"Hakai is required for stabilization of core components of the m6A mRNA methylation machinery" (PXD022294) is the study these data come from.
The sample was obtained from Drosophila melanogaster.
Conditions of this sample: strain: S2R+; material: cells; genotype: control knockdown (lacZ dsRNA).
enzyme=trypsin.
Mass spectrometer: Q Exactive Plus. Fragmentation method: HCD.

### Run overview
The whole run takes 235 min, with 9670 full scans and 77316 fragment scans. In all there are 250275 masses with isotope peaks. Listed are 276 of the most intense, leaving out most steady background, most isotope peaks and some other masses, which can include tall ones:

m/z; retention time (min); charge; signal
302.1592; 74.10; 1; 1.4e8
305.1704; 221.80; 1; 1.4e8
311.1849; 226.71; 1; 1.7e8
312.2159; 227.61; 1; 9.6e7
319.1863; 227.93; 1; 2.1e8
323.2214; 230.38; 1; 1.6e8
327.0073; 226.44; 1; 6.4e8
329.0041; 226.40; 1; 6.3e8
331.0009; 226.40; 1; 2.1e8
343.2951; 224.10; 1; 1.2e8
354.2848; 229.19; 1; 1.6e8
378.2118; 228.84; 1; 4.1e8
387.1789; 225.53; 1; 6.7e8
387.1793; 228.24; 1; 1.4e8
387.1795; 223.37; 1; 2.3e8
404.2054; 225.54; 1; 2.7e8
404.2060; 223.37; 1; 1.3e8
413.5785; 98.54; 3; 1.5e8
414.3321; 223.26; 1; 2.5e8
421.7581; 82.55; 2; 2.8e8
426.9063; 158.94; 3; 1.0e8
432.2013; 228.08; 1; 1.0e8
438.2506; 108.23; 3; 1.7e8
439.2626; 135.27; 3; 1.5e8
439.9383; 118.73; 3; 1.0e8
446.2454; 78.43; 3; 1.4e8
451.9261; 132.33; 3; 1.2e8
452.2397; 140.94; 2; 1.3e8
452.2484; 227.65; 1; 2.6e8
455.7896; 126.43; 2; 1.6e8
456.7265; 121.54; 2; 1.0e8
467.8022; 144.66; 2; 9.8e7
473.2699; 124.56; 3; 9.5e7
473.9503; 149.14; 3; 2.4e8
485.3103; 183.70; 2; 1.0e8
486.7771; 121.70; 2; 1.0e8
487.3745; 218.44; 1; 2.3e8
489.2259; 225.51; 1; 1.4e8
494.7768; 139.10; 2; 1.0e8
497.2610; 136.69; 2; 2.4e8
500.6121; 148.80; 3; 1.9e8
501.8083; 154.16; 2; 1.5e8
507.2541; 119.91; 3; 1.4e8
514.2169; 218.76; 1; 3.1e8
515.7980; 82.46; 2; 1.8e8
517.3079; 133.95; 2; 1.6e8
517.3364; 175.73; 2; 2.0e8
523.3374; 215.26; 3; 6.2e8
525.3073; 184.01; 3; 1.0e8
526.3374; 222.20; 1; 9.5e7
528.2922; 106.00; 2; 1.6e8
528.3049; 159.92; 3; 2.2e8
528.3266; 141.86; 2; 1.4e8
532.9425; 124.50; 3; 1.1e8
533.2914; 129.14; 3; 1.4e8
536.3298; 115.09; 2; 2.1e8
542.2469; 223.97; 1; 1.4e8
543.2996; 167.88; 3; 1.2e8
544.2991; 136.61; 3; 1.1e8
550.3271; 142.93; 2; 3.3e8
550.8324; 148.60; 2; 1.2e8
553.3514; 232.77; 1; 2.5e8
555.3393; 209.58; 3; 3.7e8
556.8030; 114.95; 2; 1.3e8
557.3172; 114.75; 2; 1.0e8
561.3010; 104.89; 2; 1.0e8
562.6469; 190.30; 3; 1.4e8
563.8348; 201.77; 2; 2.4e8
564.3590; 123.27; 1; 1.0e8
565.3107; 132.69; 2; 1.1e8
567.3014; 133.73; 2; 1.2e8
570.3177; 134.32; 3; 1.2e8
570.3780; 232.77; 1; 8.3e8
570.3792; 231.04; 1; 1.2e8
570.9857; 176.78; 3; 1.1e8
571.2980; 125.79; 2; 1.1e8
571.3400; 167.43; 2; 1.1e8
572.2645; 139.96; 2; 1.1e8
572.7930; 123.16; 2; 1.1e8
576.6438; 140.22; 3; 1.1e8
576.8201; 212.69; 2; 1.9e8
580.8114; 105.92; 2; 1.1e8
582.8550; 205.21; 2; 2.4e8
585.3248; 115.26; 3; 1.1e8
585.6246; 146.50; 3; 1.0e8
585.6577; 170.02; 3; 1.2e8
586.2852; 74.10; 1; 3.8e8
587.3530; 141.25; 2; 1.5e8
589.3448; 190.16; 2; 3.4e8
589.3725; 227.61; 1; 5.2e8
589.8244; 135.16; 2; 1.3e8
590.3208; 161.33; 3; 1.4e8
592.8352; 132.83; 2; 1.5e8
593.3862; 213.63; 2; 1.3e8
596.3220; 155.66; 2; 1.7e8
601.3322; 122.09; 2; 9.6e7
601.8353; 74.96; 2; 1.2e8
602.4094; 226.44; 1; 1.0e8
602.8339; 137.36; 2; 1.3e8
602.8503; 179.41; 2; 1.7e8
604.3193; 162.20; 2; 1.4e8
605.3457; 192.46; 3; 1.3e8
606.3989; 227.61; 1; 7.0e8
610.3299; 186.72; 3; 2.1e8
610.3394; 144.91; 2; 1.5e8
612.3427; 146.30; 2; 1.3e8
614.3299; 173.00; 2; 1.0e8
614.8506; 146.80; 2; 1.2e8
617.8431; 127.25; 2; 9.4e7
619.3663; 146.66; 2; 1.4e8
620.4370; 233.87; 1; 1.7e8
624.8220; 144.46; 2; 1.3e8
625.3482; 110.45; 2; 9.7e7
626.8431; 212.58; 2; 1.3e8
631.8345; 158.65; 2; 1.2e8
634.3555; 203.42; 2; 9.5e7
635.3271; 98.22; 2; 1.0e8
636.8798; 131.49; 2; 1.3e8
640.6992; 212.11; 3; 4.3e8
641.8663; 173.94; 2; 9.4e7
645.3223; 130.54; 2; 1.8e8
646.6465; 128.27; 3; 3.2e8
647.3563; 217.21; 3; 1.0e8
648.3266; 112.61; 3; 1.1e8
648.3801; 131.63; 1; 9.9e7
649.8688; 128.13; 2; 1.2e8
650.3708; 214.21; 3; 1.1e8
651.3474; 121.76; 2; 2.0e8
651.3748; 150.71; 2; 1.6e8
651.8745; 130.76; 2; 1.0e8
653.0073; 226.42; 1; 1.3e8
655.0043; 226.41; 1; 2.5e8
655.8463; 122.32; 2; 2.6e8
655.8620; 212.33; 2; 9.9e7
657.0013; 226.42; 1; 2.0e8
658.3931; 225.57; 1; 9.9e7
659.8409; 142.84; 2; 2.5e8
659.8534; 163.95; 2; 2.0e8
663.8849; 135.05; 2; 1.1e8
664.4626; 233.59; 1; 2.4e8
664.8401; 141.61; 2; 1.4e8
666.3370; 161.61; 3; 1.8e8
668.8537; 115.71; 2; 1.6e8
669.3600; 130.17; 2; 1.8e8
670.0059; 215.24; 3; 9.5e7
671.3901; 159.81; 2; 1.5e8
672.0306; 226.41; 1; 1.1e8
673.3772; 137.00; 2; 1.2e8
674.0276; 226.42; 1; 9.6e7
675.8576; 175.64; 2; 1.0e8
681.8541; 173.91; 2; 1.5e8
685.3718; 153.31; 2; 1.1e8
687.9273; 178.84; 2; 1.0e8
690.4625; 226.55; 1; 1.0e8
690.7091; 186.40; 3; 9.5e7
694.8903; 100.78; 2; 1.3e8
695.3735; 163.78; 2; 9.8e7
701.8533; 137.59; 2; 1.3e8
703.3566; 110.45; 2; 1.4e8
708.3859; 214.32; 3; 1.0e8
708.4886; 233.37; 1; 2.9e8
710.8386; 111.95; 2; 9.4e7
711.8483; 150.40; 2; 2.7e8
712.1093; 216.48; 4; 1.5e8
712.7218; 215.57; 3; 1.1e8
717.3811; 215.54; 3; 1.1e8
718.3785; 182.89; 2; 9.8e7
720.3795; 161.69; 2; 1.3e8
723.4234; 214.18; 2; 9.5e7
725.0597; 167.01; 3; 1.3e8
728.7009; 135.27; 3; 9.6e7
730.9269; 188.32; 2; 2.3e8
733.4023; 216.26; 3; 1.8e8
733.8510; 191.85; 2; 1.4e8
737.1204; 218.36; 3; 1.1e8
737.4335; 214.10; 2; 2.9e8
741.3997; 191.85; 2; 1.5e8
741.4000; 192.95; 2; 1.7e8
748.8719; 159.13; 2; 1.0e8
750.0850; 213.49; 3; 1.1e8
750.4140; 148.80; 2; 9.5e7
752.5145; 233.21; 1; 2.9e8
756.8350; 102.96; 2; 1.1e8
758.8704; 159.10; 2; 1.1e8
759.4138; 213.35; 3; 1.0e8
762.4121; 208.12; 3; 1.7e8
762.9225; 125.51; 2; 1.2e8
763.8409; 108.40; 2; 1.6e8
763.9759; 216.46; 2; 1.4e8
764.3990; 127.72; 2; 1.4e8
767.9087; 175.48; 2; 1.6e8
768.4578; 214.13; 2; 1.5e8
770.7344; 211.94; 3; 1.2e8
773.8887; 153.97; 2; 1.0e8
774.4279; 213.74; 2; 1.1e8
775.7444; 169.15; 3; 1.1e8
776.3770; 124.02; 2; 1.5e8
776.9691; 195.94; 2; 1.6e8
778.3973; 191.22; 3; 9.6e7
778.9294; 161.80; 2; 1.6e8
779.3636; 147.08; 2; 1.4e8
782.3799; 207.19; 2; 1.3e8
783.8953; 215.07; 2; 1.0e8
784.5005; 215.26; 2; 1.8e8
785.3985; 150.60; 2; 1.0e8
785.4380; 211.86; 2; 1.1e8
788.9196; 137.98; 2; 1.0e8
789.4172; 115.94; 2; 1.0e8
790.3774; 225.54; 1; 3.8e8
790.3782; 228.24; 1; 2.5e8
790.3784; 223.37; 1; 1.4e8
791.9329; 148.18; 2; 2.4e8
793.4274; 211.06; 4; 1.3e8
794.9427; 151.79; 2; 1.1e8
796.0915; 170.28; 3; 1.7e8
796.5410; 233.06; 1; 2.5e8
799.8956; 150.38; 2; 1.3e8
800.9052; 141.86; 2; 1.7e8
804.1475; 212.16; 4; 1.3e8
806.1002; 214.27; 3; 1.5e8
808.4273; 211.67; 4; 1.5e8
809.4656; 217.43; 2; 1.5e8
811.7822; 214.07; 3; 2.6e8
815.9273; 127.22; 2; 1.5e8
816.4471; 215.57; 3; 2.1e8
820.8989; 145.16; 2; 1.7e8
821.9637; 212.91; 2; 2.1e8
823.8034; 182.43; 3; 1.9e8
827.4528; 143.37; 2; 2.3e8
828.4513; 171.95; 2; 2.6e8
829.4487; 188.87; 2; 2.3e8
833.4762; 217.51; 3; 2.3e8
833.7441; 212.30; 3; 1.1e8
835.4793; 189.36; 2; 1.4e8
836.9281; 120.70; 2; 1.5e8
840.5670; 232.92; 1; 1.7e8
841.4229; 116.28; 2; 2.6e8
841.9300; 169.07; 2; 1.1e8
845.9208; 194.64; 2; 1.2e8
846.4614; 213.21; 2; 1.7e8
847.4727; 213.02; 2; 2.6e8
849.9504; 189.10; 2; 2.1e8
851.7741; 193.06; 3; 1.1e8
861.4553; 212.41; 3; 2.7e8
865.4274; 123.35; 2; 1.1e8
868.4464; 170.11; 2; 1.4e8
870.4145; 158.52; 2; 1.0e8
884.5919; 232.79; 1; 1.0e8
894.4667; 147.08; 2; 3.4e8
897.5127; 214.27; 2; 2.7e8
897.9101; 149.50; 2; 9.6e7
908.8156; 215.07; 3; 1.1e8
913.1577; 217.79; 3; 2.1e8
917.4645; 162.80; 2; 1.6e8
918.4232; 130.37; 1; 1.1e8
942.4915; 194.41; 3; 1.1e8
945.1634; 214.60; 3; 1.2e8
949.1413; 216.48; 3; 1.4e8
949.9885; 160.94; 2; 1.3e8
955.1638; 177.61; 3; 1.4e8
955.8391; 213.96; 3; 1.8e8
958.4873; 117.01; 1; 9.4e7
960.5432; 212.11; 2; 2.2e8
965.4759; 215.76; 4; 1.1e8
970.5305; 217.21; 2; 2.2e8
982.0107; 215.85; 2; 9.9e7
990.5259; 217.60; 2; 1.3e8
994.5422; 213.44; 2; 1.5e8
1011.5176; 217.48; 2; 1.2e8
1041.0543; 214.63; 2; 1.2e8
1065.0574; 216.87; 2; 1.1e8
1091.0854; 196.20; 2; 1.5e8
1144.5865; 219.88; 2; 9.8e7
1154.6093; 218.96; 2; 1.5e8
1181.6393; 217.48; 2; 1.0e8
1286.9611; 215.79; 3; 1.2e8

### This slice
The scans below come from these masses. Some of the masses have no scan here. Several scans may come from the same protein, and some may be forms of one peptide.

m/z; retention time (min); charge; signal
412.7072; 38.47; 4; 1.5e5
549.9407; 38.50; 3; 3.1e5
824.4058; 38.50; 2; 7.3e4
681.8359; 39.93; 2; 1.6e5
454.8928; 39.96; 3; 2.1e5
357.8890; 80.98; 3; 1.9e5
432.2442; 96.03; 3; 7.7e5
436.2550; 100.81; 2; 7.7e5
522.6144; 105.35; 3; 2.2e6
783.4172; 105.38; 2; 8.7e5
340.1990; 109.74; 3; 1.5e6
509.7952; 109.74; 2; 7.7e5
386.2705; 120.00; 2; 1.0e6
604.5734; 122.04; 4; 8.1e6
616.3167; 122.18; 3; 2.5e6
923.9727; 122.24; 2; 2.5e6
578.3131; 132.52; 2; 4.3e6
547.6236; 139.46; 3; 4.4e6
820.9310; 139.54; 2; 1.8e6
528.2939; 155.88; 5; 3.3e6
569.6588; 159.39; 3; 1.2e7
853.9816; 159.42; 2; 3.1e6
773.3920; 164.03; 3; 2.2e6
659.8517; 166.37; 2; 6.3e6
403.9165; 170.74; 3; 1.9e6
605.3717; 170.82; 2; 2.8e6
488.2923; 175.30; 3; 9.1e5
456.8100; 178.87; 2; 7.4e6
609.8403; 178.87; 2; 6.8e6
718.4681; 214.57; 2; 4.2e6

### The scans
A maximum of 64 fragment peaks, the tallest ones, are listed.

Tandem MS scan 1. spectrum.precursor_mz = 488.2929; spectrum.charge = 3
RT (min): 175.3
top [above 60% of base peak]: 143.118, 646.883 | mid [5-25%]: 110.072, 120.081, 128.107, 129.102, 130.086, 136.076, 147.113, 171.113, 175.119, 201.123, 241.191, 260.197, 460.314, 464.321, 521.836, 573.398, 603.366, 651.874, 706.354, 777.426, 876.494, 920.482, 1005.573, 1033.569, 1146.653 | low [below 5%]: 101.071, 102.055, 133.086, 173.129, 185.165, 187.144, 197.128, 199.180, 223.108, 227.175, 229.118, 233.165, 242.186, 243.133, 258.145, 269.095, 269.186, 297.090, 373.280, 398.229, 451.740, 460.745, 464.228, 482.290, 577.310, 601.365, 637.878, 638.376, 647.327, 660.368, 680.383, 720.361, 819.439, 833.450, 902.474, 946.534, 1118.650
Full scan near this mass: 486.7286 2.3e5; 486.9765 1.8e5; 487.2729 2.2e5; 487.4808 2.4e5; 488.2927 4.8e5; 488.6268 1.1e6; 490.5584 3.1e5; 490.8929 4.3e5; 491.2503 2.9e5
Rank 1: GLSYDRVVISILK
Est. probability: 99%
Source protein: DNA repair endonuclease XPF (mei-9, Q24087)
Peak assignments:
m/z 147.113: y1 +K
m/z 260.197: y2 +L
m/z 373.280: y3 +I
m/z 187.144: y3^2
m/z 460.314: y4 +S
m/z 573.398: y5 +I
m/z 464.321: y8^2 +RVV
m/z 521.836: y9^2 +D
m/z 603.366: y10^2 +Y
m/z 646.883: y11^2 +S
m/z 171.113: b2 +GL
m/z 258.145: b3 +S
m/z 129.102: y1-H2O
m/z 130.086: y1-NH3
m/z 242.186: y2-H2O
m/z 637.878: y11-H2O^2
m/z 143.118: a2
m/z 482.290: prec-H2O^3
m/z 173.129: internal-LS-CO
m/z 199.180: internal-IL-CO
m/z 201.123: internal-LS
m/z 227.175: internal-IL
m/z 136.076: imm. Y

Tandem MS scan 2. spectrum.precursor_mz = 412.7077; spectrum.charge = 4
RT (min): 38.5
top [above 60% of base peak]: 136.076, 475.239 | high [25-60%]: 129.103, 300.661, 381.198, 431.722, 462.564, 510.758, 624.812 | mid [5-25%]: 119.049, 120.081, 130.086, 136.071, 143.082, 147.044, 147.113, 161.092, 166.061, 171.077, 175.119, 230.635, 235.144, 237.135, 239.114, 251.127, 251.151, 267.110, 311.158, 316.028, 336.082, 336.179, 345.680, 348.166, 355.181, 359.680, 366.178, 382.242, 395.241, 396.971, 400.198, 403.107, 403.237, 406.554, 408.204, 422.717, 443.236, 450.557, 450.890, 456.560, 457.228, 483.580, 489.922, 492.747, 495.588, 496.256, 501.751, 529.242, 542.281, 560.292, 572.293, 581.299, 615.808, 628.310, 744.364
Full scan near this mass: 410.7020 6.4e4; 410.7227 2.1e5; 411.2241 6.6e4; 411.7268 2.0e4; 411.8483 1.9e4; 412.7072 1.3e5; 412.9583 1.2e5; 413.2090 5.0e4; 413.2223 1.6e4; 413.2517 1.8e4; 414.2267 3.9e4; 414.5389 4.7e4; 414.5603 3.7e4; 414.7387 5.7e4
Rank 1: YVHEVASTATERER
Est. probability: 99%
Source protein: DNA repair endonuclease XPF (mei-9, Q24087)
Peak assignments:
m/z 175.119: y1 +R
m/z 230.635: y3^2 +RE
m/z 345.680: y5^2 +TE
m/z 381.198: y6^2 +A
m/z 431.722: y7^2 +T
m/z 475.239: y8^2 +S
m/z 510.758: y9^2 +A
m/z 560.292: y10^2 +V
m/z 624.812: y11^2 +E
m/z 462.564: y12^3 +H
m/z 495.588: y13^3 +V
m/z 400.198: b3 +YVH
m/z 529.242: b4 +E
m/z 628.310: b5 +V
m/z 443.236: y3-NH3
m/z 744.364: y6-NH3
m/z 422.717: y7-H2O^2
m/z 501.751: y9-H2O^2
m/z 615.808: y11-H2O^2
m/z 235.144: a2
m/z 408.204: prec-H2O^4
m/z 237.135: internal-VH
m/z 239.114: internal-HE-CO
m/z 267.110: internal-HE
m/z 348.166: internal-VHE-H2O
m/z 366.178: internal-VHE
m/z 136.076: imm. Y

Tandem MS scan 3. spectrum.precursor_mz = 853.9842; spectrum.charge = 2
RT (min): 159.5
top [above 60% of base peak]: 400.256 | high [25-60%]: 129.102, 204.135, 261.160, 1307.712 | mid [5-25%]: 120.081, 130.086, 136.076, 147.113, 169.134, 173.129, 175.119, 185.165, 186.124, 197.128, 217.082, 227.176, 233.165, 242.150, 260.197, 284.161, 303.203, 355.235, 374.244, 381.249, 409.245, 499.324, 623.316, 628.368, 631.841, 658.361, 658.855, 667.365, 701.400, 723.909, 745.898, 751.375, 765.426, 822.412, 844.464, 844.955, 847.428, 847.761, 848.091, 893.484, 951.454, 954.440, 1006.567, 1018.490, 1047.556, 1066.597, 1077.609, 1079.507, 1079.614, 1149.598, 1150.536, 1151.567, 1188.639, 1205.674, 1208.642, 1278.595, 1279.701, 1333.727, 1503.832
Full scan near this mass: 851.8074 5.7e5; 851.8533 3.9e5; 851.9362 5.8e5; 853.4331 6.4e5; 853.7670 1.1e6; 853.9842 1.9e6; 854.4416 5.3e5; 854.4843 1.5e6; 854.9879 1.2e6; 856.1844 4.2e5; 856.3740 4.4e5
Rank 1: FLLQQALQHEVPVGK
Est. probability: 99%
Source protein: DNA repair endonuclease XPF (mei-9, Q24087)
Peak assignments:
m/z 147.113: y1 +K
m/z 204.135: y2 +G
m/z 303.203: y3 +V
m/z 400.256: y4 +P
m/z 499.324: y5 +V
m/z 628.368: y6 +E
m/z 765.426: y7 +H
m/z 893.484: y8 +Q
m/z 1006.567: y9 +L
m/z 1077.609: y10 +A
m/z 1205.674: y11 +Q
m/z 1333.727: y12 +Q
m/z 667.365: y12^2
m/z 723.909: y13^2 +L
m/z 261.160: b2 +FL
m/z 374.244: b3 +L
m/z 701.400: b6 +QQA
m/z 1208.642: b10
m/z 1307.712: b11 +V
m/z 1503.832: b13 +PV
m/z 129.102: y1-H2O
m/z 130.086: y1-NH3
m/z 186.124: y2-H2O
m/z 1188.639: y11-NH3
m/z 658.361: y12-H2O^2
m/z 658.855: y12-NH3^2
m/z 233.165: a2
m/z 169.134: internal-VP-CO
m/z 197.128: internal-VP
m/z 227.176: internal-LL
m/z 242.150: internal-LQ
m/z 355.235: internal-LLQ
m/z 120.081: imm. F

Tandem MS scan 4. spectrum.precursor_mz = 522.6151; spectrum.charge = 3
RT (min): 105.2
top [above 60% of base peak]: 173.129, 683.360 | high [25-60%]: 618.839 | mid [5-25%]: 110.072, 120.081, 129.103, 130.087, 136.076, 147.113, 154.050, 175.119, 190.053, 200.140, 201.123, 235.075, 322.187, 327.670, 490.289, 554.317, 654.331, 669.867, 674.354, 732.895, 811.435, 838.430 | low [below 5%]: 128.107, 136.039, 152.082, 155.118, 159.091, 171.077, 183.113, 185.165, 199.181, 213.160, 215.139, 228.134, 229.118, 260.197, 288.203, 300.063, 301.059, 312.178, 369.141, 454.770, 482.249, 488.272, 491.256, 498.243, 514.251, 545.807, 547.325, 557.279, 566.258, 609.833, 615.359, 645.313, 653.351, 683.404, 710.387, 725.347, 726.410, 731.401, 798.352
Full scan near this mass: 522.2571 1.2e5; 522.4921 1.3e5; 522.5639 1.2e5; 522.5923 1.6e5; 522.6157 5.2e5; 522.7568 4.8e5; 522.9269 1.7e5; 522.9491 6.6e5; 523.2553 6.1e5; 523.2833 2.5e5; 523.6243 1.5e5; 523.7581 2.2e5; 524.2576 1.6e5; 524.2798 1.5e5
Rank 1: TVEEQAYLTSLRR
Est. probability: 99%
Source protein: DNA repair endonuclease XPF (mei-9, Q24087)
Peak assignments:
m/z 175.119: y1 +R
m/z 454.770: y7^2
m/z 490.289: y8^2 +A
m/z 554.317: y9^2 +Q
m/z 618.839: y10^2 +E
m/z 683.360: y11^2 +E
m/z 732.895: y12^2 +V
m/z 201.123: b2 +TV
m/z 615.359: y5-NH3
m/z 545.807: y9-NH3^2
m/z 609.833: y10-H2O^2
m/z 674.354: y11-H2O^2
m/z 183.113: b2-H2O
m/z 173.129: a2
m/z 215.139: internal-LT
m/z 229.118: internal-VE
m/z 136.076: imm. Y

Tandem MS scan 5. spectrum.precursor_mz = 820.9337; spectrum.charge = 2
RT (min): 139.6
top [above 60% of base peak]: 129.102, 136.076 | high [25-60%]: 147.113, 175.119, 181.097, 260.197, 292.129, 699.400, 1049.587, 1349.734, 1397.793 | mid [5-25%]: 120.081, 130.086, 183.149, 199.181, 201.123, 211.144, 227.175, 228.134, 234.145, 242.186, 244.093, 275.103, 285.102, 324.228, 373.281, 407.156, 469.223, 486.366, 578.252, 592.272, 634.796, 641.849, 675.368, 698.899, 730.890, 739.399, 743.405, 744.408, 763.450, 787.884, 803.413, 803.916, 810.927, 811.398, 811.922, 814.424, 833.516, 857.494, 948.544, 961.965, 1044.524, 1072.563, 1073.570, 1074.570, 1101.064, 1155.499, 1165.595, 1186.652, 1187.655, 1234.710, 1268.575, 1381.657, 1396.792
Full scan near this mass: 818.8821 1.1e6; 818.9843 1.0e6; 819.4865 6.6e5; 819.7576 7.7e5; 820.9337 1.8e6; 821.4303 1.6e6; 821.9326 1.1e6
Rank 1: YQDGKTDEAFLLLK
Est. probability: 99%
Source protein: DNA repair endonuclease XPF (mei-9, Q24087)
Peak assignments:
m/z 147.113: y1 +K
m/z 260.197: y2 +L
m/z 373.281: y3 +L
m/z 486.366: y4 +L
m/z 833.516: y7 +EAF
m/z 948.544: y8 +D
m/z 1049.587: y9 +T
m/z 1234.710: y11 +GK
m/z 1349.734: y12 +D
m/z 675.368: y12^2
m/z 739.399: y13^2 +Q
m/z 292.129: b2 +YQ
m/z 407.156: b3 +D
m/z 592.272: b5 +GK
m/z 1155.499: b10
m/z 578.252: b10^2
m/z 1268.575: b11 +L
m/z 634.796: b11^2
m/z 1381.657: b12 +L
m/z 129.102: y1-H2O
m/z 130.086: y1-NH3
m/z 242.186: y2-H2O
m/z 730.890: y13-NH3^2
m/z 275.103: b2-NH3
m/z 811.922: prec-H2O^2
m/z 199.181: internal-LL-CO
m/z 227.175: internal-LL
m/z 244.093: internal-QD
m/z 120.081: imm. F
m/z 136.076: imm. Y

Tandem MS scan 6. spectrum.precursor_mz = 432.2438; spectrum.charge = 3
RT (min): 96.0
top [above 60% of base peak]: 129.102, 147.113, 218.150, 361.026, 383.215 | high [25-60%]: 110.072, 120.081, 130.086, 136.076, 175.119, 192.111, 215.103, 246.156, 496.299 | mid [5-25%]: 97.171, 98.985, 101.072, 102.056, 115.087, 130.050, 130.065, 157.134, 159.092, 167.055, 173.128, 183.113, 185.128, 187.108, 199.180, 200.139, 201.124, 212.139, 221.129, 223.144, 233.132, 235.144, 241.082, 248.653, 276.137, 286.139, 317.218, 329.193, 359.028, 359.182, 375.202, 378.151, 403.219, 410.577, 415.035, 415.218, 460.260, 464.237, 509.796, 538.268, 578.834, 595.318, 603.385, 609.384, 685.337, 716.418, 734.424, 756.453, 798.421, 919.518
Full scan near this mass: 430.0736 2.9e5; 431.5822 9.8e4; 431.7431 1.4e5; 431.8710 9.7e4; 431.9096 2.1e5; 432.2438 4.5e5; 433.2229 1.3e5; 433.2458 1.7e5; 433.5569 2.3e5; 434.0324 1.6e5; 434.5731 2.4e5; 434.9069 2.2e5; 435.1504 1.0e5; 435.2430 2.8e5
Rank 1: M[Oxidation]KVYFLIHAR at M+1
Est. probability: 99%
Source protein: DNA repair endonuclease XPF (mei-9, Q24087)
Peak assignments:
m/z 175.119: y1 +R
m/z 246.156: y2 +A
m/z 383.215: y3 +H
m/z 192.111: y3^2
m/z 496.299: y4 +I
m/z 248.653: y4^2
m/z 609.384: y5 +L
m/z 756.453: y6 +F
m/z 919.518: y7 +Y
m/z 460.260: y7^2
m/z 509.796: y8^2 +V
m/z 276.137: b2 +M[Oxidation]K
m/z 375.202: b3 +V
m/z 538.268: b4 +Y
m/z 685.337: b5 +F
m/z 798.421: b6 +L
m/z 212.139: b2-CH4SO
m/z 734.424: b6-CH4SO
m/z 410.577: prec-CH4SO^3
m/z 110.072: imm. H
m/z 120.081: imm. F
m/z 136.076: imm. Y

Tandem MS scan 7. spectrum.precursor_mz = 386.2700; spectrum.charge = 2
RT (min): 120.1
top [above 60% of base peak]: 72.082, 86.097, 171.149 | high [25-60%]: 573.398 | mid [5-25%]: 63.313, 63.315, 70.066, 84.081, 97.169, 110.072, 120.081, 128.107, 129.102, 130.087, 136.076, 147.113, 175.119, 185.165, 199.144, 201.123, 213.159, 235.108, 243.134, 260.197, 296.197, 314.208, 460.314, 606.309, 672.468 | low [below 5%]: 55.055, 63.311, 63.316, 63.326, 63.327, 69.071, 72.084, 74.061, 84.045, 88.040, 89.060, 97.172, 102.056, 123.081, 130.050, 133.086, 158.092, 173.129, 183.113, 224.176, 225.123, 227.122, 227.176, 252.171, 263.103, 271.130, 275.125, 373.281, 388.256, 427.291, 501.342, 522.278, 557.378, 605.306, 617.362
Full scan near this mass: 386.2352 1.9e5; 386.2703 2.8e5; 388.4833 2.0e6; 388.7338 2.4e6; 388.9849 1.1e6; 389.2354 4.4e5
Compared with scan 1, the neutral mass is about 691.33 Da lighter. Recurring here: scan 1's y1, y2, y3, y4 and y5.
Rank 1: VVISILK
Est. probability: 95%
Source protein: DNA repair endonuclease XPF (mei-9, Q24087)
Peak assignments:
m/z 147.113: y1 +K
m/z 260.197: y2 +L
m/z 373.281: y3 +I
m/z 460.314: y4 +S
m/z 573.398: y5 +I
m/z 672.468: y6 +V
m/z 199.144: b2 +VV
m/z 129.102: y1-H2O
m/z 130.087: y1-NH3
m/z 171.149: a2
m/z 173.129: internal-IS-CO
m/z 183.113: internal-IS-H2O
m/z 185.165: internal-VI-CO
m/z 201.123: internal-IS
m/z 213.159: internal-VI
m/z 227.176: internal-IL
m/z 296.197: internal-ISI-H2O
m/z 314.208: internal-ISI
m/z 427.291: internal-ISIL
m/z 72.082: imm. V
m/z 84.081: imm. K-NH3
m/z 86.097: imm. L/I

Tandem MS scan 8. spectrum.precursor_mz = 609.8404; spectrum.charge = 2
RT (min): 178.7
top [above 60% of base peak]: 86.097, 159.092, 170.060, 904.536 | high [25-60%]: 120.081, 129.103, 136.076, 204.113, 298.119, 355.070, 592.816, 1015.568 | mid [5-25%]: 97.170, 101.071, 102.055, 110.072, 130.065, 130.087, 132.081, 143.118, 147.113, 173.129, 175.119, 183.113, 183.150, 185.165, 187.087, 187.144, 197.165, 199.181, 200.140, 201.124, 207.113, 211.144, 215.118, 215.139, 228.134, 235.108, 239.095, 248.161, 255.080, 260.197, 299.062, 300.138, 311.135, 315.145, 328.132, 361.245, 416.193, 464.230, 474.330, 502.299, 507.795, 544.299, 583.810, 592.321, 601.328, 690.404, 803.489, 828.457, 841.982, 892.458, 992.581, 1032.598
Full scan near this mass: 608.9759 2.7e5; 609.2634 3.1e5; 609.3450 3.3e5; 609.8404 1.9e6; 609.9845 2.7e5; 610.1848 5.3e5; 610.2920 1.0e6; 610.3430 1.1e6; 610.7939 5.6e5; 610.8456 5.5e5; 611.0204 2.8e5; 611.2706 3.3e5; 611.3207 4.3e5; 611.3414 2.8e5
Rank 1: WQTLTDLLTK
Est. probability: 99%
Source protein: DNA repair endonuclease XPF (mei-9, Q24087)
Peak assignments:
m/z 147.113: y1 +K
m/z 248.161: y2 +T
m/z 361.245: y3 +L
m/z 474.330: y4 +L
m/z 690.404: y6 +TD
m/z 803.489: y7 +L
m/z 904.536: y8 +T
m/z 1032.598: y9 +Q
m/z 315.145: b2 +WQ
m/z 416.193: b3 +T
m/z 129.103: y1-H2O
m/z 130.087: y1-NH3
m/z 1015.568: y9-NH3
m/z 507.795: y9-H2O^2
m/z 298.119: b2-NH3
m/z 601.328: prec-NH3^2
m/z 187.144: internal-TL-CO
m/z 215.139: internal-TL
m/z 86.097: imm. L/I
m/z 101.071: imm. Q
m/z 159.092: imm. W

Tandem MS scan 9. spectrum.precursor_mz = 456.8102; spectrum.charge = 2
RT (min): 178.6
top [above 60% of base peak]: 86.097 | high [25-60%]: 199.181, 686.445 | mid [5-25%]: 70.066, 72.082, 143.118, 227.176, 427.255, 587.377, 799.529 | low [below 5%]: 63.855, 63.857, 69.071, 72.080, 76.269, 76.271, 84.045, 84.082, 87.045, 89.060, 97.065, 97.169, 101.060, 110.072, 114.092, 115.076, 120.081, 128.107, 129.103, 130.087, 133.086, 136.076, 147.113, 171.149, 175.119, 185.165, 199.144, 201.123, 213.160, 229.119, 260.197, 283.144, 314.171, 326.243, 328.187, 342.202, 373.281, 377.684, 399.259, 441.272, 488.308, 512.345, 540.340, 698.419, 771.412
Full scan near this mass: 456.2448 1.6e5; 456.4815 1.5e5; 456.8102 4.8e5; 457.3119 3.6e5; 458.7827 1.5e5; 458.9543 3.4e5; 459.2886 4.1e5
Rank 1: ILVVDLLK
Est. probability: 99%
Source protein: DNA repair endonuclease XPF (mei-9, Q24087)
Peak assignments:
m/z 147.113: y1 +K
m/z 260.197: y2 +L
m/z 373.281: y3 +L
m/z 488.308: y4 +D
m/z 587.377: y5 +V
m/z 686.445: y6 +V
m/z 799.529: y7 +L
m/z 227.176: b2 +IL
m/z 326.243: b3 +V
m/z 540.340: b5 +VD
m/z 129.103: y1-H2O
m/z 130.087: y1-NH3
m/z 199.181: a2
m/z 512.345: a5
m/z 171.149: internal-VV-CO
m/z 185.165: internal-LV-CO
m/z 199.144: internal-VV
m/z 201.123: internal-DL-CO
m/z 213.160: internal-LV
m/z 229.119: internal-DL
m/z 314.171: internal-VVD
m/z 328.187: internal-VDL
m/z 342.202: internal-DLL
m/z 427.255: internal-LVVD
m/z 441.272: internal-VDLL
m/z 72.082: imm. V
m/z 84.082: imm. K-NH3
m/z 86.097: imm. L/I

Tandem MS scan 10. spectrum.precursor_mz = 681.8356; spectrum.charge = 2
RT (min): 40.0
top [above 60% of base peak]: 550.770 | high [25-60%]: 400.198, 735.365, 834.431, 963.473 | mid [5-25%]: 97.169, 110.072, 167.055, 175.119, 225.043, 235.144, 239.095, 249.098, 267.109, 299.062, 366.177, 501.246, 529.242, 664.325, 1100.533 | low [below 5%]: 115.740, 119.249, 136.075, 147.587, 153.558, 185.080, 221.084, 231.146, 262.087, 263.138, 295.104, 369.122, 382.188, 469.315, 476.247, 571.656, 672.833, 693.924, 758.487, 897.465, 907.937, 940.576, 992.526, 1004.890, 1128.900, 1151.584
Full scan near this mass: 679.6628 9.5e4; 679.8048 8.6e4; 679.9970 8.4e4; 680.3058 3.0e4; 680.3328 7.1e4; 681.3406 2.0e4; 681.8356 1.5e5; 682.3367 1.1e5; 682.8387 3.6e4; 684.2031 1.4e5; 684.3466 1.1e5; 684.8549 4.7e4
Relative to scan 2, the neutral mass is about 285.15 Da lighter. The peaks in common include that scan's b3, b4 and y1.
Rank 1: YVHEVASTATER
Est. probability: 99%
Source protein: DNA repair endonuclease XPF (mei-9, Q24087)
Peak assignments:
m/z 175.119: y1 +R
m/z 476.247: y4 +ATE
m/z 664.325: y6 +ST
m/z 735.365: y7 +A
m/z 834.431: y8 +V
m/z 963.473: y9 +E
m/z 1100.533: y10 +H
m/z 550.770: y10^2
m/z 263.138: b2 +YV
m/z 400.198: b3 +H
m/z 529.242: b4 +E
m/z 382.188: b3-H2O
m/z 235.144: a2
m/z 501.246: a4
m/z 672.833: prec-H2O^2
m/z 249.098: internal-HE-H2O
m/z 267.109: internal-HE
m/z 366.177: internal-VHE
m/z 110.072: imm. H
m/z 136.075: imm. Y

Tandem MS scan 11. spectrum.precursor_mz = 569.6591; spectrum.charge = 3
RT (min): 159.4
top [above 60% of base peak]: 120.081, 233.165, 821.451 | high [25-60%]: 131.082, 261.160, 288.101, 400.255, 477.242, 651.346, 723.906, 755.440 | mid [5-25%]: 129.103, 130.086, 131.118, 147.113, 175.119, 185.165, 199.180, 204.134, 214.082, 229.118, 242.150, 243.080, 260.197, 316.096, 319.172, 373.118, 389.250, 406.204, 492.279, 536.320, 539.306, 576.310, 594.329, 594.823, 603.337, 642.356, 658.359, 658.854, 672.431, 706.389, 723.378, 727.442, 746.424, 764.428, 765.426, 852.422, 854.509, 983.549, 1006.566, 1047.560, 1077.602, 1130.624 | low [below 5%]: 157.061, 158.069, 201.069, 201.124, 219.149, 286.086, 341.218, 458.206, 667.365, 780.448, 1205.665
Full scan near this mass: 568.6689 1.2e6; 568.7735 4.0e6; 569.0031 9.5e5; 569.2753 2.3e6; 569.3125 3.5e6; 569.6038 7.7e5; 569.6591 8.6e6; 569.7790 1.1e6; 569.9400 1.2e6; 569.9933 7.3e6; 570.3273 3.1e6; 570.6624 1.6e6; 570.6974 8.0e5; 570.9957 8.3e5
The same neutral mass as scan 3, at another charge and at about the same time. Shared peaks include scan 3's y2, y4, y7, y9, y10, y11, y12^2 and y13^2.
Rank 1: FLLQQALQHEVPVGK
Est. probability: 99%
Source protein: DNA repair endonuclease XPF (mei-9, Q24087)
Peak assignments:
m/z 147.113: y1 +K
m/z 204.134: y2 +G
m/z 400.255: y4 +PV
m/z 765.426: y7 +HEV
m/z 1006.566: y9 +LQ
m/z 1077.602: y10 +A
m/z 539.306: y10^2
m/z 1205.665: y11 +Q
m/z 603.337: y11^2
m/z 667.365: y12^2 +Q
m/z 723.906: y13^2 +L
m/z 780.448: y14^2 +L
m/z 261.160: b2 +FL
m/z 129.103: y1-H2O
m/z 130.086: y1-NH3
m/z 594.329: y11-H2O^2
m/z 594.823: y11-NH3^2
m/z 658.359: y12-H2O^2
m/z 658.854: y12-NH3^2
m/z 233.165: a2
m/z 201.124: internal-EV-CO
m/z 229.118: internal-EV
m/z 242.150: internal-LQ
m/z 120.081: imm. F
Likely co-fragmented peptide: ALRTEAIVEFVASGSR, 3+, precursor 569.31. Ions: y1 175.119, y3 319.172, y4 406.204, y5 477.242, y6 576.310, b6 642.356, y7 723.378, b7 755.440, y8 852.422, b8 854.509, b9 983.549, b10 1130.624

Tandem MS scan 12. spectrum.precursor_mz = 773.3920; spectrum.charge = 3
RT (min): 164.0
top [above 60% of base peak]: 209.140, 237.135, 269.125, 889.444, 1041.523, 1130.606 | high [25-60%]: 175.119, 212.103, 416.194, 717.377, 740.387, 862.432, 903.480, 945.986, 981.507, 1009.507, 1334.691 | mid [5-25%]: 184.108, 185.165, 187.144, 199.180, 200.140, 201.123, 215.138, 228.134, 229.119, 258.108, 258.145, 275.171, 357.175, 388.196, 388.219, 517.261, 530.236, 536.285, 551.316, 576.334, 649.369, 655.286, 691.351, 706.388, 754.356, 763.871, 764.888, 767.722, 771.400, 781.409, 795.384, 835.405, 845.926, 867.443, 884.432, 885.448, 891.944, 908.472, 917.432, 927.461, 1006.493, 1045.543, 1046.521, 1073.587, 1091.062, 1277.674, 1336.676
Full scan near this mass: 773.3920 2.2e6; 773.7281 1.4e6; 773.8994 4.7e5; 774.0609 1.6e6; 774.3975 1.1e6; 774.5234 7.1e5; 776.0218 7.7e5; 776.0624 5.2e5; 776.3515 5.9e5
Rank 1: HVADILGFEGNEKLEDLYQK
Est. probability: 99%
Source protein: Eukaryotic translation initiation factor 2 subunit 1 (eIF2alpha, P41374)
Peak assignments:
m/z 275.171: y2 +QK
m/z 551.316: y4 +LY
m/z 795.384: y6 +ED
m/z 908.472: y7 +L
m/z 1336.676: y11
m/z 835.405: y14^2 +GFE
m/z 891.944: y15^2 +L
m/z 1041.523: y18^2 +ADI
m/z 1091.062: y19^2 +V
m/z 237.135: b2 +HV
m/z 212.103: b4^2 +AD
m/z 536.285: b5 +I
m/z 649.369: b6 +L
m/z 706.388: b7 +G
m/z 884.432: b16^2
m/z 258.145: y2-NH3
m/z 209.140: a2
m/z 767.722: prec-NH3^3

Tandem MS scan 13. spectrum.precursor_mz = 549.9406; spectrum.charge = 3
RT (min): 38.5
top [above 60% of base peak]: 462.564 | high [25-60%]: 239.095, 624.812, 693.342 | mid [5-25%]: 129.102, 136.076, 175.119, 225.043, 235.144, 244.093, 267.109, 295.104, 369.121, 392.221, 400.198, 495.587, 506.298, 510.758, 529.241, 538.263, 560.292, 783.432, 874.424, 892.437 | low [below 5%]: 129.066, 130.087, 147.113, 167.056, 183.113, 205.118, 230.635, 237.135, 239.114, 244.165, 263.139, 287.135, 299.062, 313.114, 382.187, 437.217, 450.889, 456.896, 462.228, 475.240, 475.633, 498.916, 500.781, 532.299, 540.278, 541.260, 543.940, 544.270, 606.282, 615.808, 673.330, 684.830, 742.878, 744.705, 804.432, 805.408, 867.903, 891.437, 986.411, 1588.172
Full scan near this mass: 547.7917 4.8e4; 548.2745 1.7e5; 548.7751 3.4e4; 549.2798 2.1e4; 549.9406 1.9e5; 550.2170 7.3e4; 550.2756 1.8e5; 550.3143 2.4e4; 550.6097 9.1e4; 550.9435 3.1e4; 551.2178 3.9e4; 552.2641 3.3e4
Same neutral mass as scan 2, in a different charge state and at about the same time. Shared peaks include scan 2's y1, y3^2, y8^2, y9^2, y10^2, y11^2, y12^3 and y13^3.
Rank 1: YVHEVASTATERER
Est. probability: 99%
Source protein: DNA repair endonuclease XPF (mei-9, Q24087)
Peak assignments:
m/z 175.119: y1 +R
m/z 230.635: y3^2 +RE
m/z 475.240: y8^2
m/z 510.758: y9^2 +A
m/z 560.292: y10^2 +V
m/z 624.812: y11^2 +E
m/z 693.342: y12^2 +H
m/z 462.564: y12^3
m/z 742.878: y13^2 +V
m/z 495.587: y13^3
m/z 263.139: b2 +YV
m/z 400.198: b3 +H
m/z 529.241: b4 +E
m/z 287.135: y2-NH3
m/z 673.330: y5-NH3
m/z 615.808: y11-H2O^2
m/z 684.830: y12-NH3^2
m/z 382.187: b3-H2O
m/z 235.144: a2
m/z 543.940: prec-H2O^3
m/z 544.270: prec-NH3^3
m/z 237.135: internal-VH
m/z 239.114: internal-HE-CO
m/z 267.109: internal-HE
m/z 437.217: internal-HEVA
m/z 136.076: imm. Y

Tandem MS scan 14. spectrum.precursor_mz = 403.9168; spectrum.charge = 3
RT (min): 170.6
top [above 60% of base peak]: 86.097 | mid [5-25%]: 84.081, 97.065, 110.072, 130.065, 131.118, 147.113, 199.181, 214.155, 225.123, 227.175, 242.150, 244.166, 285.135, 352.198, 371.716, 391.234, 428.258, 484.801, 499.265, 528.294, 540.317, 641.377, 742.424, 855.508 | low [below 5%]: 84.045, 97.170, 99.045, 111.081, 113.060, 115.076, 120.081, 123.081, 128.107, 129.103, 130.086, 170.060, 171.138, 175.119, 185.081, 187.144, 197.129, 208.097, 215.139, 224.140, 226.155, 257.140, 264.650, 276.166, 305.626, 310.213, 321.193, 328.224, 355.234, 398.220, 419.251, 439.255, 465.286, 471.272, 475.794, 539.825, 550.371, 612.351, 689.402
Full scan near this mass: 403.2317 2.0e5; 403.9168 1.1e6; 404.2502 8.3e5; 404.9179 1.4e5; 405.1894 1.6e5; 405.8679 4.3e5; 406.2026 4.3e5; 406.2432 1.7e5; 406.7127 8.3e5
Rank 1: LQLLTLHFPK
Est. probability: 99%
Source protein: DNA repair endonuclease XPF (mei-9, Q24087)
Peak assignments:
m/z 147.113: y1 +K
m/z 244.166: y2 +P
m/z 391.234: y3 +F
m/z 528.294: y4 +H
m/z 264.650: y4^2
m/z 641.377: y5 +L
m/z 321.193: y5^2
m/z 742.424: y6 +T
m/z 371.716: y6^2
m/z 855.508: y7 +L
m/z 428.258: y7^2
m/z 484.801: y8^2 +L
m/z 242.150: b2 +LQ
m/z 355.234: b3 +L
m/z 129.103: y1-H2O
m/z 130.086: y1-NH3
m/z 226.155: y2-H2O
m/z 419.251: y7-H2O^2
m/z 475.794: y8-H2O^2
m/z 539.825: y9-H2O^2
m/z 540.317: y9-NH3^2
m/z 224.140: b2-H2O
m/z 225.123: b2-NH3
m/z 214.155: a2
m/z 187.144: internal-LT-CO
m/z 197.129: internal-LT-H2O
m/z 199.181: internal-LL-CO
m/z 215.139: internal-LT
m/z 227.175: internal-LL
m/z 257.140: internal-HF-CO
m/z 285.135: internal-HF
m/z 310.213: internal-LLT-H2O
m/z 328.224: internal-LLT
m/z 352.198: internal-TLH
m/z 398.220: internal-LHF
m/z 499.265: internal-TLHF
m/z 84.045: imm. Q-NH3
m/z 84.081: imm. K-NH3
m/z 86.097: imm. L/I
m/z 110.072: imm. H
m/z 120.081: imm. F

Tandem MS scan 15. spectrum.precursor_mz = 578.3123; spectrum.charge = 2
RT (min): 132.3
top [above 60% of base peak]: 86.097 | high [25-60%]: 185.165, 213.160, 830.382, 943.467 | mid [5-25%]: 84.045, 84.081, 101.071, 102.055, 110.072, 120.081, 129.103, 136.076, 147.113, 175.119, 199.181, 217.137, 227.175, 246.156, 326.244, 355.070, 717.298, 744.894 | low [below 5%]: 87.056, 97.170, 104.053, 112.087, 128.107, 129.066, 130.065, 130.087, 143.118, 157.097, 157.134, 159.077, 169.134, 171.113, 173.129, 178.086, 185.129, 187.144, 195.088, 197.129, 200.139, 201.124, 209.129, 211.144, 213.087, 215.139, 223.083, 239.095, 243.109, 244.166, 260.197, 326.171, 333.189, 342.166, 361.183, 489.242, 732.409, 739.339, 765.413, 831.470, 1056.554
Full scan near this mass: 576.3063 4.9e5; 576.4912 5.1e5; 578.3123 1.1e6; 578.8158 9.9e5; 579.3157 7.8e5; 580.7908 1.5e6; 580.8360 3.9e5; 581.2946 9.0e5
Rank 1: VLILC[Nethylmaleimide]QDAR
Est. probability: 99%
Source protein: DNA repair endonuclease XPF (mei-9, Q24087)
Peak assignments:
m/z 175.119: y1 +R
m/z 246.156: y2 +A
m/z 361.183: y3 +D
m/z 489.242: y4 +Q
m/z 717.298: y5 +C[Nethylmaleimide]
m/z 830.382: y6 +L
m/z 943.467: y7 +I
m/z 1056.554: y8 +L
m/z 213.160: b2 +VL
m/z 326.244: b3 +I
m/z 185.165: a2
m/z 199.181: internal-LI-CO
m/z 227.175: internal-LI
m/z 84.045: imm. Q-NH3
m/z 86.097: imm. L/I
m/z 101.071: imm. Q
m/z 112.087: imm. R-NH3

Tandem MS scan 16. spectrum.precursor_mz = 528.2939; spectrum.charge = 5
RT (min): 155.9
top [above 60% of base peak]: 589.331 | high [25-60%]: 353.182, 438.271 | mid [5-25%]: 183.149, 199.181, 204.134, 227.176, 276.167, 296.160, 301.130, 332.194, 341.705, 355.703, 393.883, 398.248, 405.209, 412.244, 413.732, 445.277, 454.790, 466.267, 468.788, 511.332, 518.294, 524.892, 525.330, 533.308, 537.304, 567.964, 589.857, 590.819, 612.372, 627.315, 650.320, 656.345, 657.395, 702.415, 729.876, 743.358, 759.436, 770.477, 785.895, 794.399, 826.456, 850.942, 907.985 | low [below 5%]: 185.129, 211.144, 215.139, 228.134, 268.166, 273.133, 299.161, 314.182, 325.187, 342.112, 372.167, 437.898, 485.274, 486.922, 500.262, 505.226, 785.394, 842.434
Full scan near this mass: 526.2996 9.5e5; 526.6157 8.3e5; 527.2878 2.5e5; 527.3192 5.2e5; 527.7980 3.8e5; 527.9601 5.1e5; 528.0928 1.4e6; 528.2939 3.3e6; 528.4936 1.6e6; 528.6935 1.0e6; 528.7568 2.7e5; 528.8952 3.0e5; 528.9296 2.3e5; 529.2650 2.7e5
Rank 1: HYAKPILLIEFDQNKPFHLQGK at M+1
Est. probability: 99%
Source protein: DNA repair endonuclease XPF (mei-9, Q24087)
Peak assignments:
m/z 204.134: y2 +GK
m/z 332.194: y3 +Q
m/z 445.277: y4 +L
m/z 826.456: y7 +PFH
m/z 413.732: y7^2
m/z 656.345: y11^2
m/z 437.898: y11^3
m/z 729.876: y12^2 +F
m/z 486.922: y12^3
m/z 794.399: y13^2 +E
m/z 850.942: y14^2 +I
m/z 301.130: b2 +HY
m/z 372.167: b3 +A
m/z 500.262: b4 +K
m/z 299.161: b5^2 +P
m/z 355.703: b6^2 +I
m/z 412.244: b7^2 +L
m/z 468.788: b8^2 +L
m/z 525.330: b9^2 +I
m/z 589.857: b10^2 +E
m/z 314.182: y3-H2O
m/z 785.394: y13-H2O^2
m/z 842.434: y14-NH3^2
m/z 273.133: a2
m/z 505.226: internal-IEFD
m/z 785.895: y13-H2O^2 iso1

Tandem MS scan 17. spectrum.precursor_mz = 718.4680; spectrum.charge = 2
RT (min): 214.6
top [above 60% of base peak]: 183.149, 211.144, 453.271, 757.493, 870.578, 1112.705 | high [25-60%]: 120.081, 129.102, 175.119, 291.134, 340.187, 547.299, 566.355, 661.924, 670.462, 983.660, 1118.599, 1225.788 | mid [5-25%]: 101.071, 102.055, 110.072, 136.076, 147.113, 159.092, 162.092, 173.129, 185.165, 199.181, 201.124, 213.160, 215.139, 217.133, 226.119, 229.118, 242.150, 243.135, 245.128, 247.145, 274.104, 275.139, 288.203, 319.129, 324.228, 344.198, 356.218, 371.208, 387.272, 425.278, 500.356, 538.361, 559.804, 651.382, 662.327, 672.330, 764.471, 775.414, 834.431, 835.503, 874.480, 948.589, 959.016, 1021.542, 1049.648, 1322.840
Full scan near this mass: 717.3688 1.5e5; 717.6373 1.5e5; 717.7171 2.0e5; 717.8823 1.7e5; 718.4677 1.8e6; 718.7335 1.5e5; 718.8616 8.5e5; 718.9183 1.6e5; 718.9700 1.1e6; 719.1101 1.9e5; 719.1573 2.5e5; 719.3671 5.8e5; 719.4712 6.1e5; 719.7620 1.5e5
Rank 1: IPIELISGIIVLR
Est. probability: 99%
Source protein: DNA repair endonuclease XPF (mei-9, Q24087)
Peak assignments:
m/z 175.119: y1 +R
m/z 288.203: y2 +L
m/z 387.272: y3 +V
m/z 500.356: y4 +I
m/z 670.462: y6 +GI
m/z 757.493: y7 +S
m/z 870.578: y8 +I
m/z 983.660: y9 +L
m/z 1112.705: y10 +E
m/z 1225.788: y11 +I
m/z 1322.840: y12 +P
m/z 661.924: y12^2
m/z 211.144: b2 +IP
m/z 324.228: b3 +I
m/z 453.271: b4 +E
m/z 566.355: b5 +L
m/z 183.149: a2
m/z 425.278: a4
m/z 538.361: a5
m/z 173.129: internal-IS-CO
m/z 185.165: internal-IV-CO
m/z 201.124: internal-IS
m/z 213.160: internal-IV
m/z 215.139: internal-IE-CO
m/z 243.135: internal-IE
m/z 340.187: internal-PIE
m/z 356.218: internal-IEL
m/z 102.055: imm. E

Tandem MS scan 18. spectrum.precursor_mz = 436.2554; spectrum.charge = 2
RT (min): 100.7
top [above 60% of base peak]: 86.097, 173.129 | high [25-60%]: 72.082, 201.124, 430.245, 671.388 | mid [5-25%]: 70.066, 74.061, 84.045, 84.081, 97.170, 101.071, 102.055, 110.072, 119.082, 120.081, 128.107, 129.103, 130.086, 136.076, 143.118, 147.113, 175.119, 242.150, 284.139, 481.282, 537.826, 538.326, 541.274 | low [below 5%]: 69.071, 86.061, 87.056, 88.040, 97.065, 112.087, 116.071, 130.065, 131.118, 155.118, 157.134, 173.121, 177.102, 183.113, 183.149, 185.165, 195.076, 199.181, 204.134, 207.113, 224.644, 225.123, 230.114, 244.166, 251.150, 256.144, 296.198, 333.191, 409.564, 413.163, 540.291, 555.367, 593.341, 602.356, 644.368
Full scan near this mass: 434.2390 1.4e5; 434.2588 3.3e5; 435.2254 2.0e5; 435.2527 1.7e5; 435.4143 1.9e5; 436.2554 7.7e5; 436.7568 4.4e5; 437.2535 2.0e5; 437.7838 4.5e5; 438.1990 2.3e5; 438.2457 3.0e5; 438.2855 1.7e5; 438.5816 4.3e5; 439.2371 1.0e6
Rank 1: TVLQPWK
Est. probability: 85%
Alternatives: something unlisted (confidence 15%)
Source protein: DNA repair endonuclease XPF (mei-9, Q24087)
Peak assignments:
m/z 147.113: y1 +K
m/z 333.191: y2 +W
m/z 430.245: y3 +P
m/z 671.388: y5 +LQ
m/z 201.124: b2 +TV
m/z 129.103: y1-H2O
m/z 130.086: y1-NH3
m/z 540.291: y4-H2O
m/z 541.274: y4-NH3
m/z 183.113: b2-H2O
m/z 296.198: b3-H2O
m/z 74.061: a1
m/z 173.129: a2
m/z 242.150: internal-LQ
m/z 256.144: internal-PW-CO
m/z 284.139: internal-PW
m/z 70.066: imm. P
m/z 72.082: imm. V
m/z 84.045: imm. Q-NH3
m/z 84.081: imm. K-NH3
m/z 86.097: imm. L/I
m/z 101.071: imm. Q

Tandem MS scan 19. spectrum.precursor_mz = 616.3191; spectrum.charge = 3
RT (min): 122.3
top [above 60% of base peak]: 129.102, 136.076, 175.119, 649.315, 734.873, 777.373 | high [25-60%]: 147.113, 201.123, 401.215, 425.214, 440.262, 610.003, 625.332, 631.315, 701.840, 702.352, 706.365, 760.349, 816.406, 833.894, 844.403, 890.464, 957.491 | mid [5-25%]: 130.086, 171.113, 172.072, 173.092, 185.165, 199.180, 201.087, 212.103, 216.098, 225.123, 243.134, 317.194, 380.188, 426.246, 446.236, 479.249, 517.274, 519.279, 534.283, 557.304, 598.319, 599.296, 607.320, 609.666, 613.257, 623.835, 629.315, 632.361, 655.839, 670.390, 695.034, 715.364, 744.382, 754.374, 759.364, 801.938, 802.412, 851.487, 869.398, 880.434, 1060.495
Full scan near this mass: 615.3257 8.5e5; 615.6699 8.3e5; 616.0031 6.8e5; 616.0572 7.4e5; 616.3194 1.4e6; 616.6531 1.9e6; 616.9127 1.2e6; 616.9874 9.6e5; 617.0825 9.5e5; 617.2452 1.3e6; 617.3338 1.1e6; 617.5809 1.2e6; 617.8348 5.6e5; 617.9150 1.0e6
Rank 1: SQKELEELLQSQESAK
Est. probability: 99%
Source protein: DNA repair endonuclease XPF (mei-9, Q24087)
Peak assignments:
m/z 147.113: y1 +K
m/z 649.315: y6
m/z 777.373: y7 +Q
m/z 890.464: y8 +L
m/z 631.315: y11^2 +EEL
m/z 216.098: b2 +SQ
m/z 715.364: b6
m/z 844.403: b7 +E
m/z 957.491: b8 +L
m/z 479.249: b8^2
m/z 129.102: y1-H2O
m/z 130.086: y1-NH3
m/z 201.123: y2-NH3
m/z 759.364: y7-H2O
m/z 760.349: y7-NH3
m/z 380.188: y7-H2O^2
m/z 816.406: a7

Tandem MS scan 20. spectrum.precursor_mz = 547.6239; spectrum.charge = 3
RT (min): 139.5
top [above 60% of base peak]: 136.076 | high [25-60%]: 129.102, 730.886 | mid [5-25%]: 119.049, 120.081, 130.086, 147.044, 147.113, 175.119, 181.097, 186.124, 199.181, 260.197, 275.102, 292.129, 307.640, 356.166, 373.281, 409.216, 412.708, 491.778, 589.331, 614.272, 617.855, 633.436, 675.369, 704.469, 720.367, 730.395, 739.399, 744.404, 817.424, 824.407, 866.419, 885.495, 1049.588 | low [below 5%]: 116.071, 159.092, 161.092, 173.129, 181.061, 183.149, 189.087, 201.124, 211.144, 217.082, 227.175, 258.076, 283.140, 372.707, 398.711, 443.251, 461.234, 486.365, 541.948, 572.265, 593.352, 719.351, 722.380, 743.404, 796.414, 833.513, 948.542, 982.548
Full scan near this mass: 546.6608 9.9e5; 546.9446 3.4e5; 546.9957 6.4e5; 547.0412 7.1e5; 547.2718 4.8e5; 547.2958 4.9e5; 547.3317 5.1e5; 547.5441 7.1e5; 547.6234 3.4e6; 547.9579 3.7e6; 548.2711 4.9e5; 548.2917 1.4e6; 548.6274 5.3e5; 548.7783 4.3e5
The same neutral mass as scan 5, at another charge and at about the same time. Recurring here: scan 5's y2, y3, y4, y7, y8, y9, y12^2 and y13^2.
Rank 1: YQDGKTDEAFLLLK
Est. probability: 99%
Source protein: DNA repair endonuclease XPF (mei-9, Q24087)
Peak assignments:
m/z 147.113: y1 +K
m/z 260.197: y2 +L
m/z 373.281: y3 +L
m/z 486.365: y4 +L
m/z 633.436: y5 +F
m/z 704.469: y6 +A
m/z 833.513: y7 +E
m/z 948.542: y8 +D
m/z 1049.588: y9 +T
m/z 617.855: y11^2 +GK
m/z 675.369: y12^2 +D
m/z 739.399: y13^2 +Q
m/z 292.129: b2 +YQ
m/z 129.102: y1-H2O
m/z 130.086: y1-NH3
m/z 730.395: y13-H2O^2
m/z 730.886: y13-NH3^2
m/z 275.102: b2-NH3
m/z 541.948: prec-NH3^3
m/z 186.124: internal-GK
m/z 189.087: internal-TD-CO
m/z 199.181: internal-LL-CO
m/z 217.082: internal-TD
m/z 227.175: internal-LL
m/z 120.081: imm. F
m/z 136.076: imm. Y

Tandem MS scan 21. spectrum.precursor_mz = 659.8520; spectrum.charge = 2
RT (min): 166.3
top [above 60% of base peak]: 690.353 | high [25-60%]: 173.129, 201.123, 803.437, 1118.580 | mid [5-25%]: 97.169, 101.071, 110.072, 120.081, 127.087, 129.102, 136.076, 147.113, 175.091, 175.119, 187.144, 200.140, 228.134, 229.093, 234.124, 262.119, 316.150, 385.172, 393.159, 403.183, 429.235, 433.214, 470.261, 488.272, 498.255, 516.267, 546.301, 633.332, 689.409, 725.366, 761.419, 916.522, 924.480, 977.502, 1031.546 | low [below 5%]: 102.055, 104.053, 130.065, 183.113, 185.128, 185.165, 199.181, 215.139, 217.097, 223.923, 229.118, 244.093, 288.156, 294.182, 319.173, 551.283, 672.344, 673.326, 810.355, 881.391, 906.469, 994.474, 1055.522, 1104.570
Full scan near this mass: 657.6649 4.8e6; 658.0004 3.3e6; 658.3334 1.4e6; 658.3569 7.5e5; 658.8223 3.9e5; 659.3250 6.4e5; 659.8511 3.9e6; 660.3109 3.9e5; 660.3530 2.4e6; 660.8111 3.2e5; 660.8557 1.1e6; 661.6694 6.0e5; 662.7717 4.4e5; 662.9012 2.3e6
Rank 1: SISDLIGSLNSGR
Est. probability: 99%
Source protein: DNA repair endonuclease XPF (mei-9, Q24087)
Peak assignments:
m/z 175.119: y1 +R
m/z 319.173: y3 +SG
m/z 433.214: y4 +N
m/z 546.301: y5 +L
m/z 633.332: y6 +S
m/z 690.353: y7 +G
m/z 803.437: y8 +I
m/z 916.522: y9 +L
m/z 1031.546: y10 +D
m/z 1118.580: y11 +S
m/z 201.123: b2 +SI
m/z 288.156: b3 +S
m/z 403.183: b4 +D
m/z 516.267: b5 +L
m/z 672.344: y7-H2O
m/z 673.326: y7-NH3
m/z 551.283: y11-NH3^2
m/z 183.113: b2-H2O
m/z 385.172: b4-H2O
m/z 498.255: b5-H2O
m/z 173.129: a2
m/z 488.272: a5
m/z 200.140: internal-LN-CO
m/z 228.134: internal-LN
m/z 229.118: internal-DL
m/z 316.150: internal-ISD
m/z 429.235: internal-ISDL
Likely co-fragmented peptide: NFMYPIFQEK, 2+, precursor 658.82. Ions: y1 147.113, b2 262.119, b3 393.159, y6 761.419, y7 924.480, y8 1055.522

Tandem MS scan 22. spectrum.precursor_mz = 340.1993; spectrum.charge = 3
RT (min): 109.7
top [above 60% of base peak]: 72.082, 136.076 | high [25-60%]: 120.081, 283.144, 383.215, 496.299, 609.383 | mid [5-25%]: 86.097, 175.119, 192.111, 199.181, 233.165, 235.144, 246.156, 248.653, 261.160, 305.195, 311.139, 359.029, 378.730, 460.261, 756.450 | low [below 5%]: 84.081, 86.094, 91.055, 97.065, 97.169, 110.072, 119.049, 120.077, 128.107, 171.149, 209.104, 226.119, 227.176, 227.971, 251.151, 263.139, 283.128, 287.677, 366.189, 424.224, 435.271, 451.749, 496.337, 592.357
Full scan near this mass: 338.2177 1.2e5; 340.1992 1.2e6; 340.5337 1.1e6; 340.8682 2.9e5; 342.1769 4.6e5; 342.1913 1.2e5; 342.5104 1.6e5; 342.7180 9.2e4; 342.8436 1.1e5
Rank 1: VYFLIHAR
Est. probability: 99%
Source protein: DNA repair endonuclease XPF (mei-9, Q24087)
Peak assignments:
m/z 175.119: y1 +R
m/z 246.156: y2 +A
m/z 383.215: y3 +H
m/z 192.111: y3^2
m/z 496.299: y4 +I
m/z 248.653: y4^2
m/z 609.383: y5 +L
m/z 305.195: y5^2
m/z 756.450: y6 +F
m/z 378.730: y6^2
m/z 460.261: y7^2 +Y
m/z 263.139: b2 +VY
m/z 366.189: y3-NH3
m/z 592.357: y5-NH3
m/z 451.749: y7-NH3^2
m/z 235.144: a2
m/z 199.181: internal-LI-CO
m/z 209.104: internal-HA
m/z 227.176: internal-LI
m/z 233.165: internal-FL-CO
m/z 251.151: internal-IH
m/z 261.160: internal-FL
m/z 283.144: internal-YF-CO
m/z 311.139: internal-YF
m/z 424.224: internal-YFL
m/z 435.271: internal-LIHA
m/z 72.082: imm. V
m/z 86.097: imm. L/I
m/z 110.072: imm. H
m/z 120.081: imm. F
m/z 136.076: imm. Y

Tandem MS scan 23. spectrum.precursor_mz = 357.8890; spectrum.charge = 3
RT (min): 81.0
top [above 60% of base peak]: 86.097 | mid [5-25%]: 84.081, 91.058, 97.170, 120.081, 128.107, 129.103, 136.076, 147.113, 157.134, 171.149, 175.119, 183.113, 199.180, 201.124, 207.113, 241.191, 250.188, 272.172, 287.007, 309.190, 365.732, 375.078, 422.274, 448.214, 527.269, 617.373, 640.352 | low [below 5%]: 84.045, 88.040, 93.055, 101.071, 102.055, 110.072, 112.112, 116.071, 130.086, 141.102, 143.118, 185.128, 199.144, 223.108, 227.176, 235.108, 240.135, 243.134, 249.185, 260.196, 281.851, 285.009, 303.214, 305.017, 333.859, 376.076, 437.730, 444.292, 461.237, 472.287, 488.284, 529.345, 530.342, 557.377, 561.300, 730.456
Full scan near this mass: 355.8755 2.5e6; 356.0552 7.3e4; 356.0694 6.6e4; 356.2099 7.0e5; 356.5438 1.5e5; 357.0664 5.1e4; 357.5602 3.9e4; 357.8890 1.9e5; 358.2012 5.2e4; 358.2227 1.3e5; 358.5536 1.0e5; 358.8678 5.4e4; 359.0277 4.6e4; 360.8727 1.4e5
Rank 1: EVLLSNIKR
Est. probability: 85%
Alternatives: something unlisted (confidence 15%)
Source protein: Eukaryotic translation initiation factor 2 subunit 1 (eIF2alpha, P41374)
Peak assignments:
m/z 175.119: y1 +R
m/z 303.214: y2 +K
m/z 530.342: y4 +NI
m/z 617.373: y5 +S
m/z 309.190: y5^2
m/z 730.456: y6 +L
m/z 365.732: y6^2
m/z 422.274: y7^2 +L
m/z 281.851: y7^3
m/z 102.055: a1
m/z 201.124: a2
m/z 84.045: imm. E-H2O
m/z 84.081: imm. K-NH3
m/z 86.097: imm. L/I

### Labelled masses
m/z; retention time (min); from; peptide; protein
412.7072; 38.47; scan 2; YVHEVASTATERER; mei-9
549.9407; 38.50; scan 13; YVHEVASTATERER; mei-9
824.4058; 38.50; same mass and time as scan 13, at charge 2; YVHEVASTATERER; mei-9
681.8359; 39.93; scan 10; YVHEVASTATER; mei-9
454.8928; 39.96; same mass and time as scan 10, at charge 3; YVHEVASTATER; mei-9
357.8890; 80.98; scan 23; EVLLSNIKR; eIF2alpha
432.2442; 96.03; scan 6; M[Oxidation]KVYFLIHAR at M+1; mei-9
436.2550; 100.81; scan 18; TVLQPWK; mei-9
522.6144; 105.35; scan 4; TVEEQAYLTSLRR; mei-9
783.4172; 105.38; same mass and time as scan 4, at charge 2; TVEEQAYLTSLRR; mei-9
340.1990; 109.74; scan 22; VYFLIHAR; mei-9
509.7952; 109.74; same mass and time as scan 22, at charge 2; VYFLIHAR; mei-9
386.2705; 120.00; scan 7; VVISILK; mei-9
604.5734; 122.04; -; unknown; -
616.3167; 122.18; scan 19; SQKELEELLQSQESAK; mei-9
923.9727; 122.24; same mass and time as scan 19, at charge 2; SQKELEELLQSQESAK; mei-9
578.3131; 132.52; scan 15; VLILC[Nethylmaleimide]QDAR; mei-9
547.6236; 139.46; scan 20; YQDGKTDEAFLLLK; mei-9
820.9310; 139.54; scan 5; YQDGKTDEAFLLLK; mei-9
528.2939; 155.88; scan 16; HYAKPILLIEFDQNKPFHLQGK at M+1; mei-9
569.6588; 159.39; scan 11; FLLQQALQHEVPVGK; mei-9
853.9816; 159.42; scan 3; FLLQQALQHEVPVGK; mei-9
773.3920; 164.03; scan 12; HVADILGFEGNEKLEDLYQK; eIF2alpha
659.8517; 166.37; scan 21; SISDLIGSLNSGR; mei-9
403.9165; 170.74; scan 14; LQLLTLHFPK; mei-9
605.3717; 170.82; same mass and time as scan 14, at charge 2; LQLLTLHFPK; mei-9
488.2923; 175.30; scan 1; GLSYDRVVISILK; mei-9
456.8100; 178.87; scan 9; ILVVDLLK; mei-9
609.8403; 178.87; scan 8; WQTLTDLLTK; mei-9
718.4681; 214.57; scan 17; IPIELISGIIVLR; mei-9

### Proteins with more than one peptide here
- Scans 1, 2, 3, 4, 5, 6, 7, 8, 9, 10, 11, 13, 14, 15, 16, 17, 18, 19, 20, 21 and 22: 18 peptides of DNA repair endonuclease XPF (mei-9, Q24087). These scans cover residues 69-81, 111-124, 138-145, 148-160, 227-233, 382-391, 409-417, 433-447, 613-635, 655-668, 742-754, 765-786, 804-813 and 896-911 of its 961 residues.
- Scans 12 and 23: 2 peptides of Eukaryotic translation initiation factor 2 subunit 1 (eIF2alpha, P41374). These scans cover residues 113-132 and 172-180 of its 341 residues.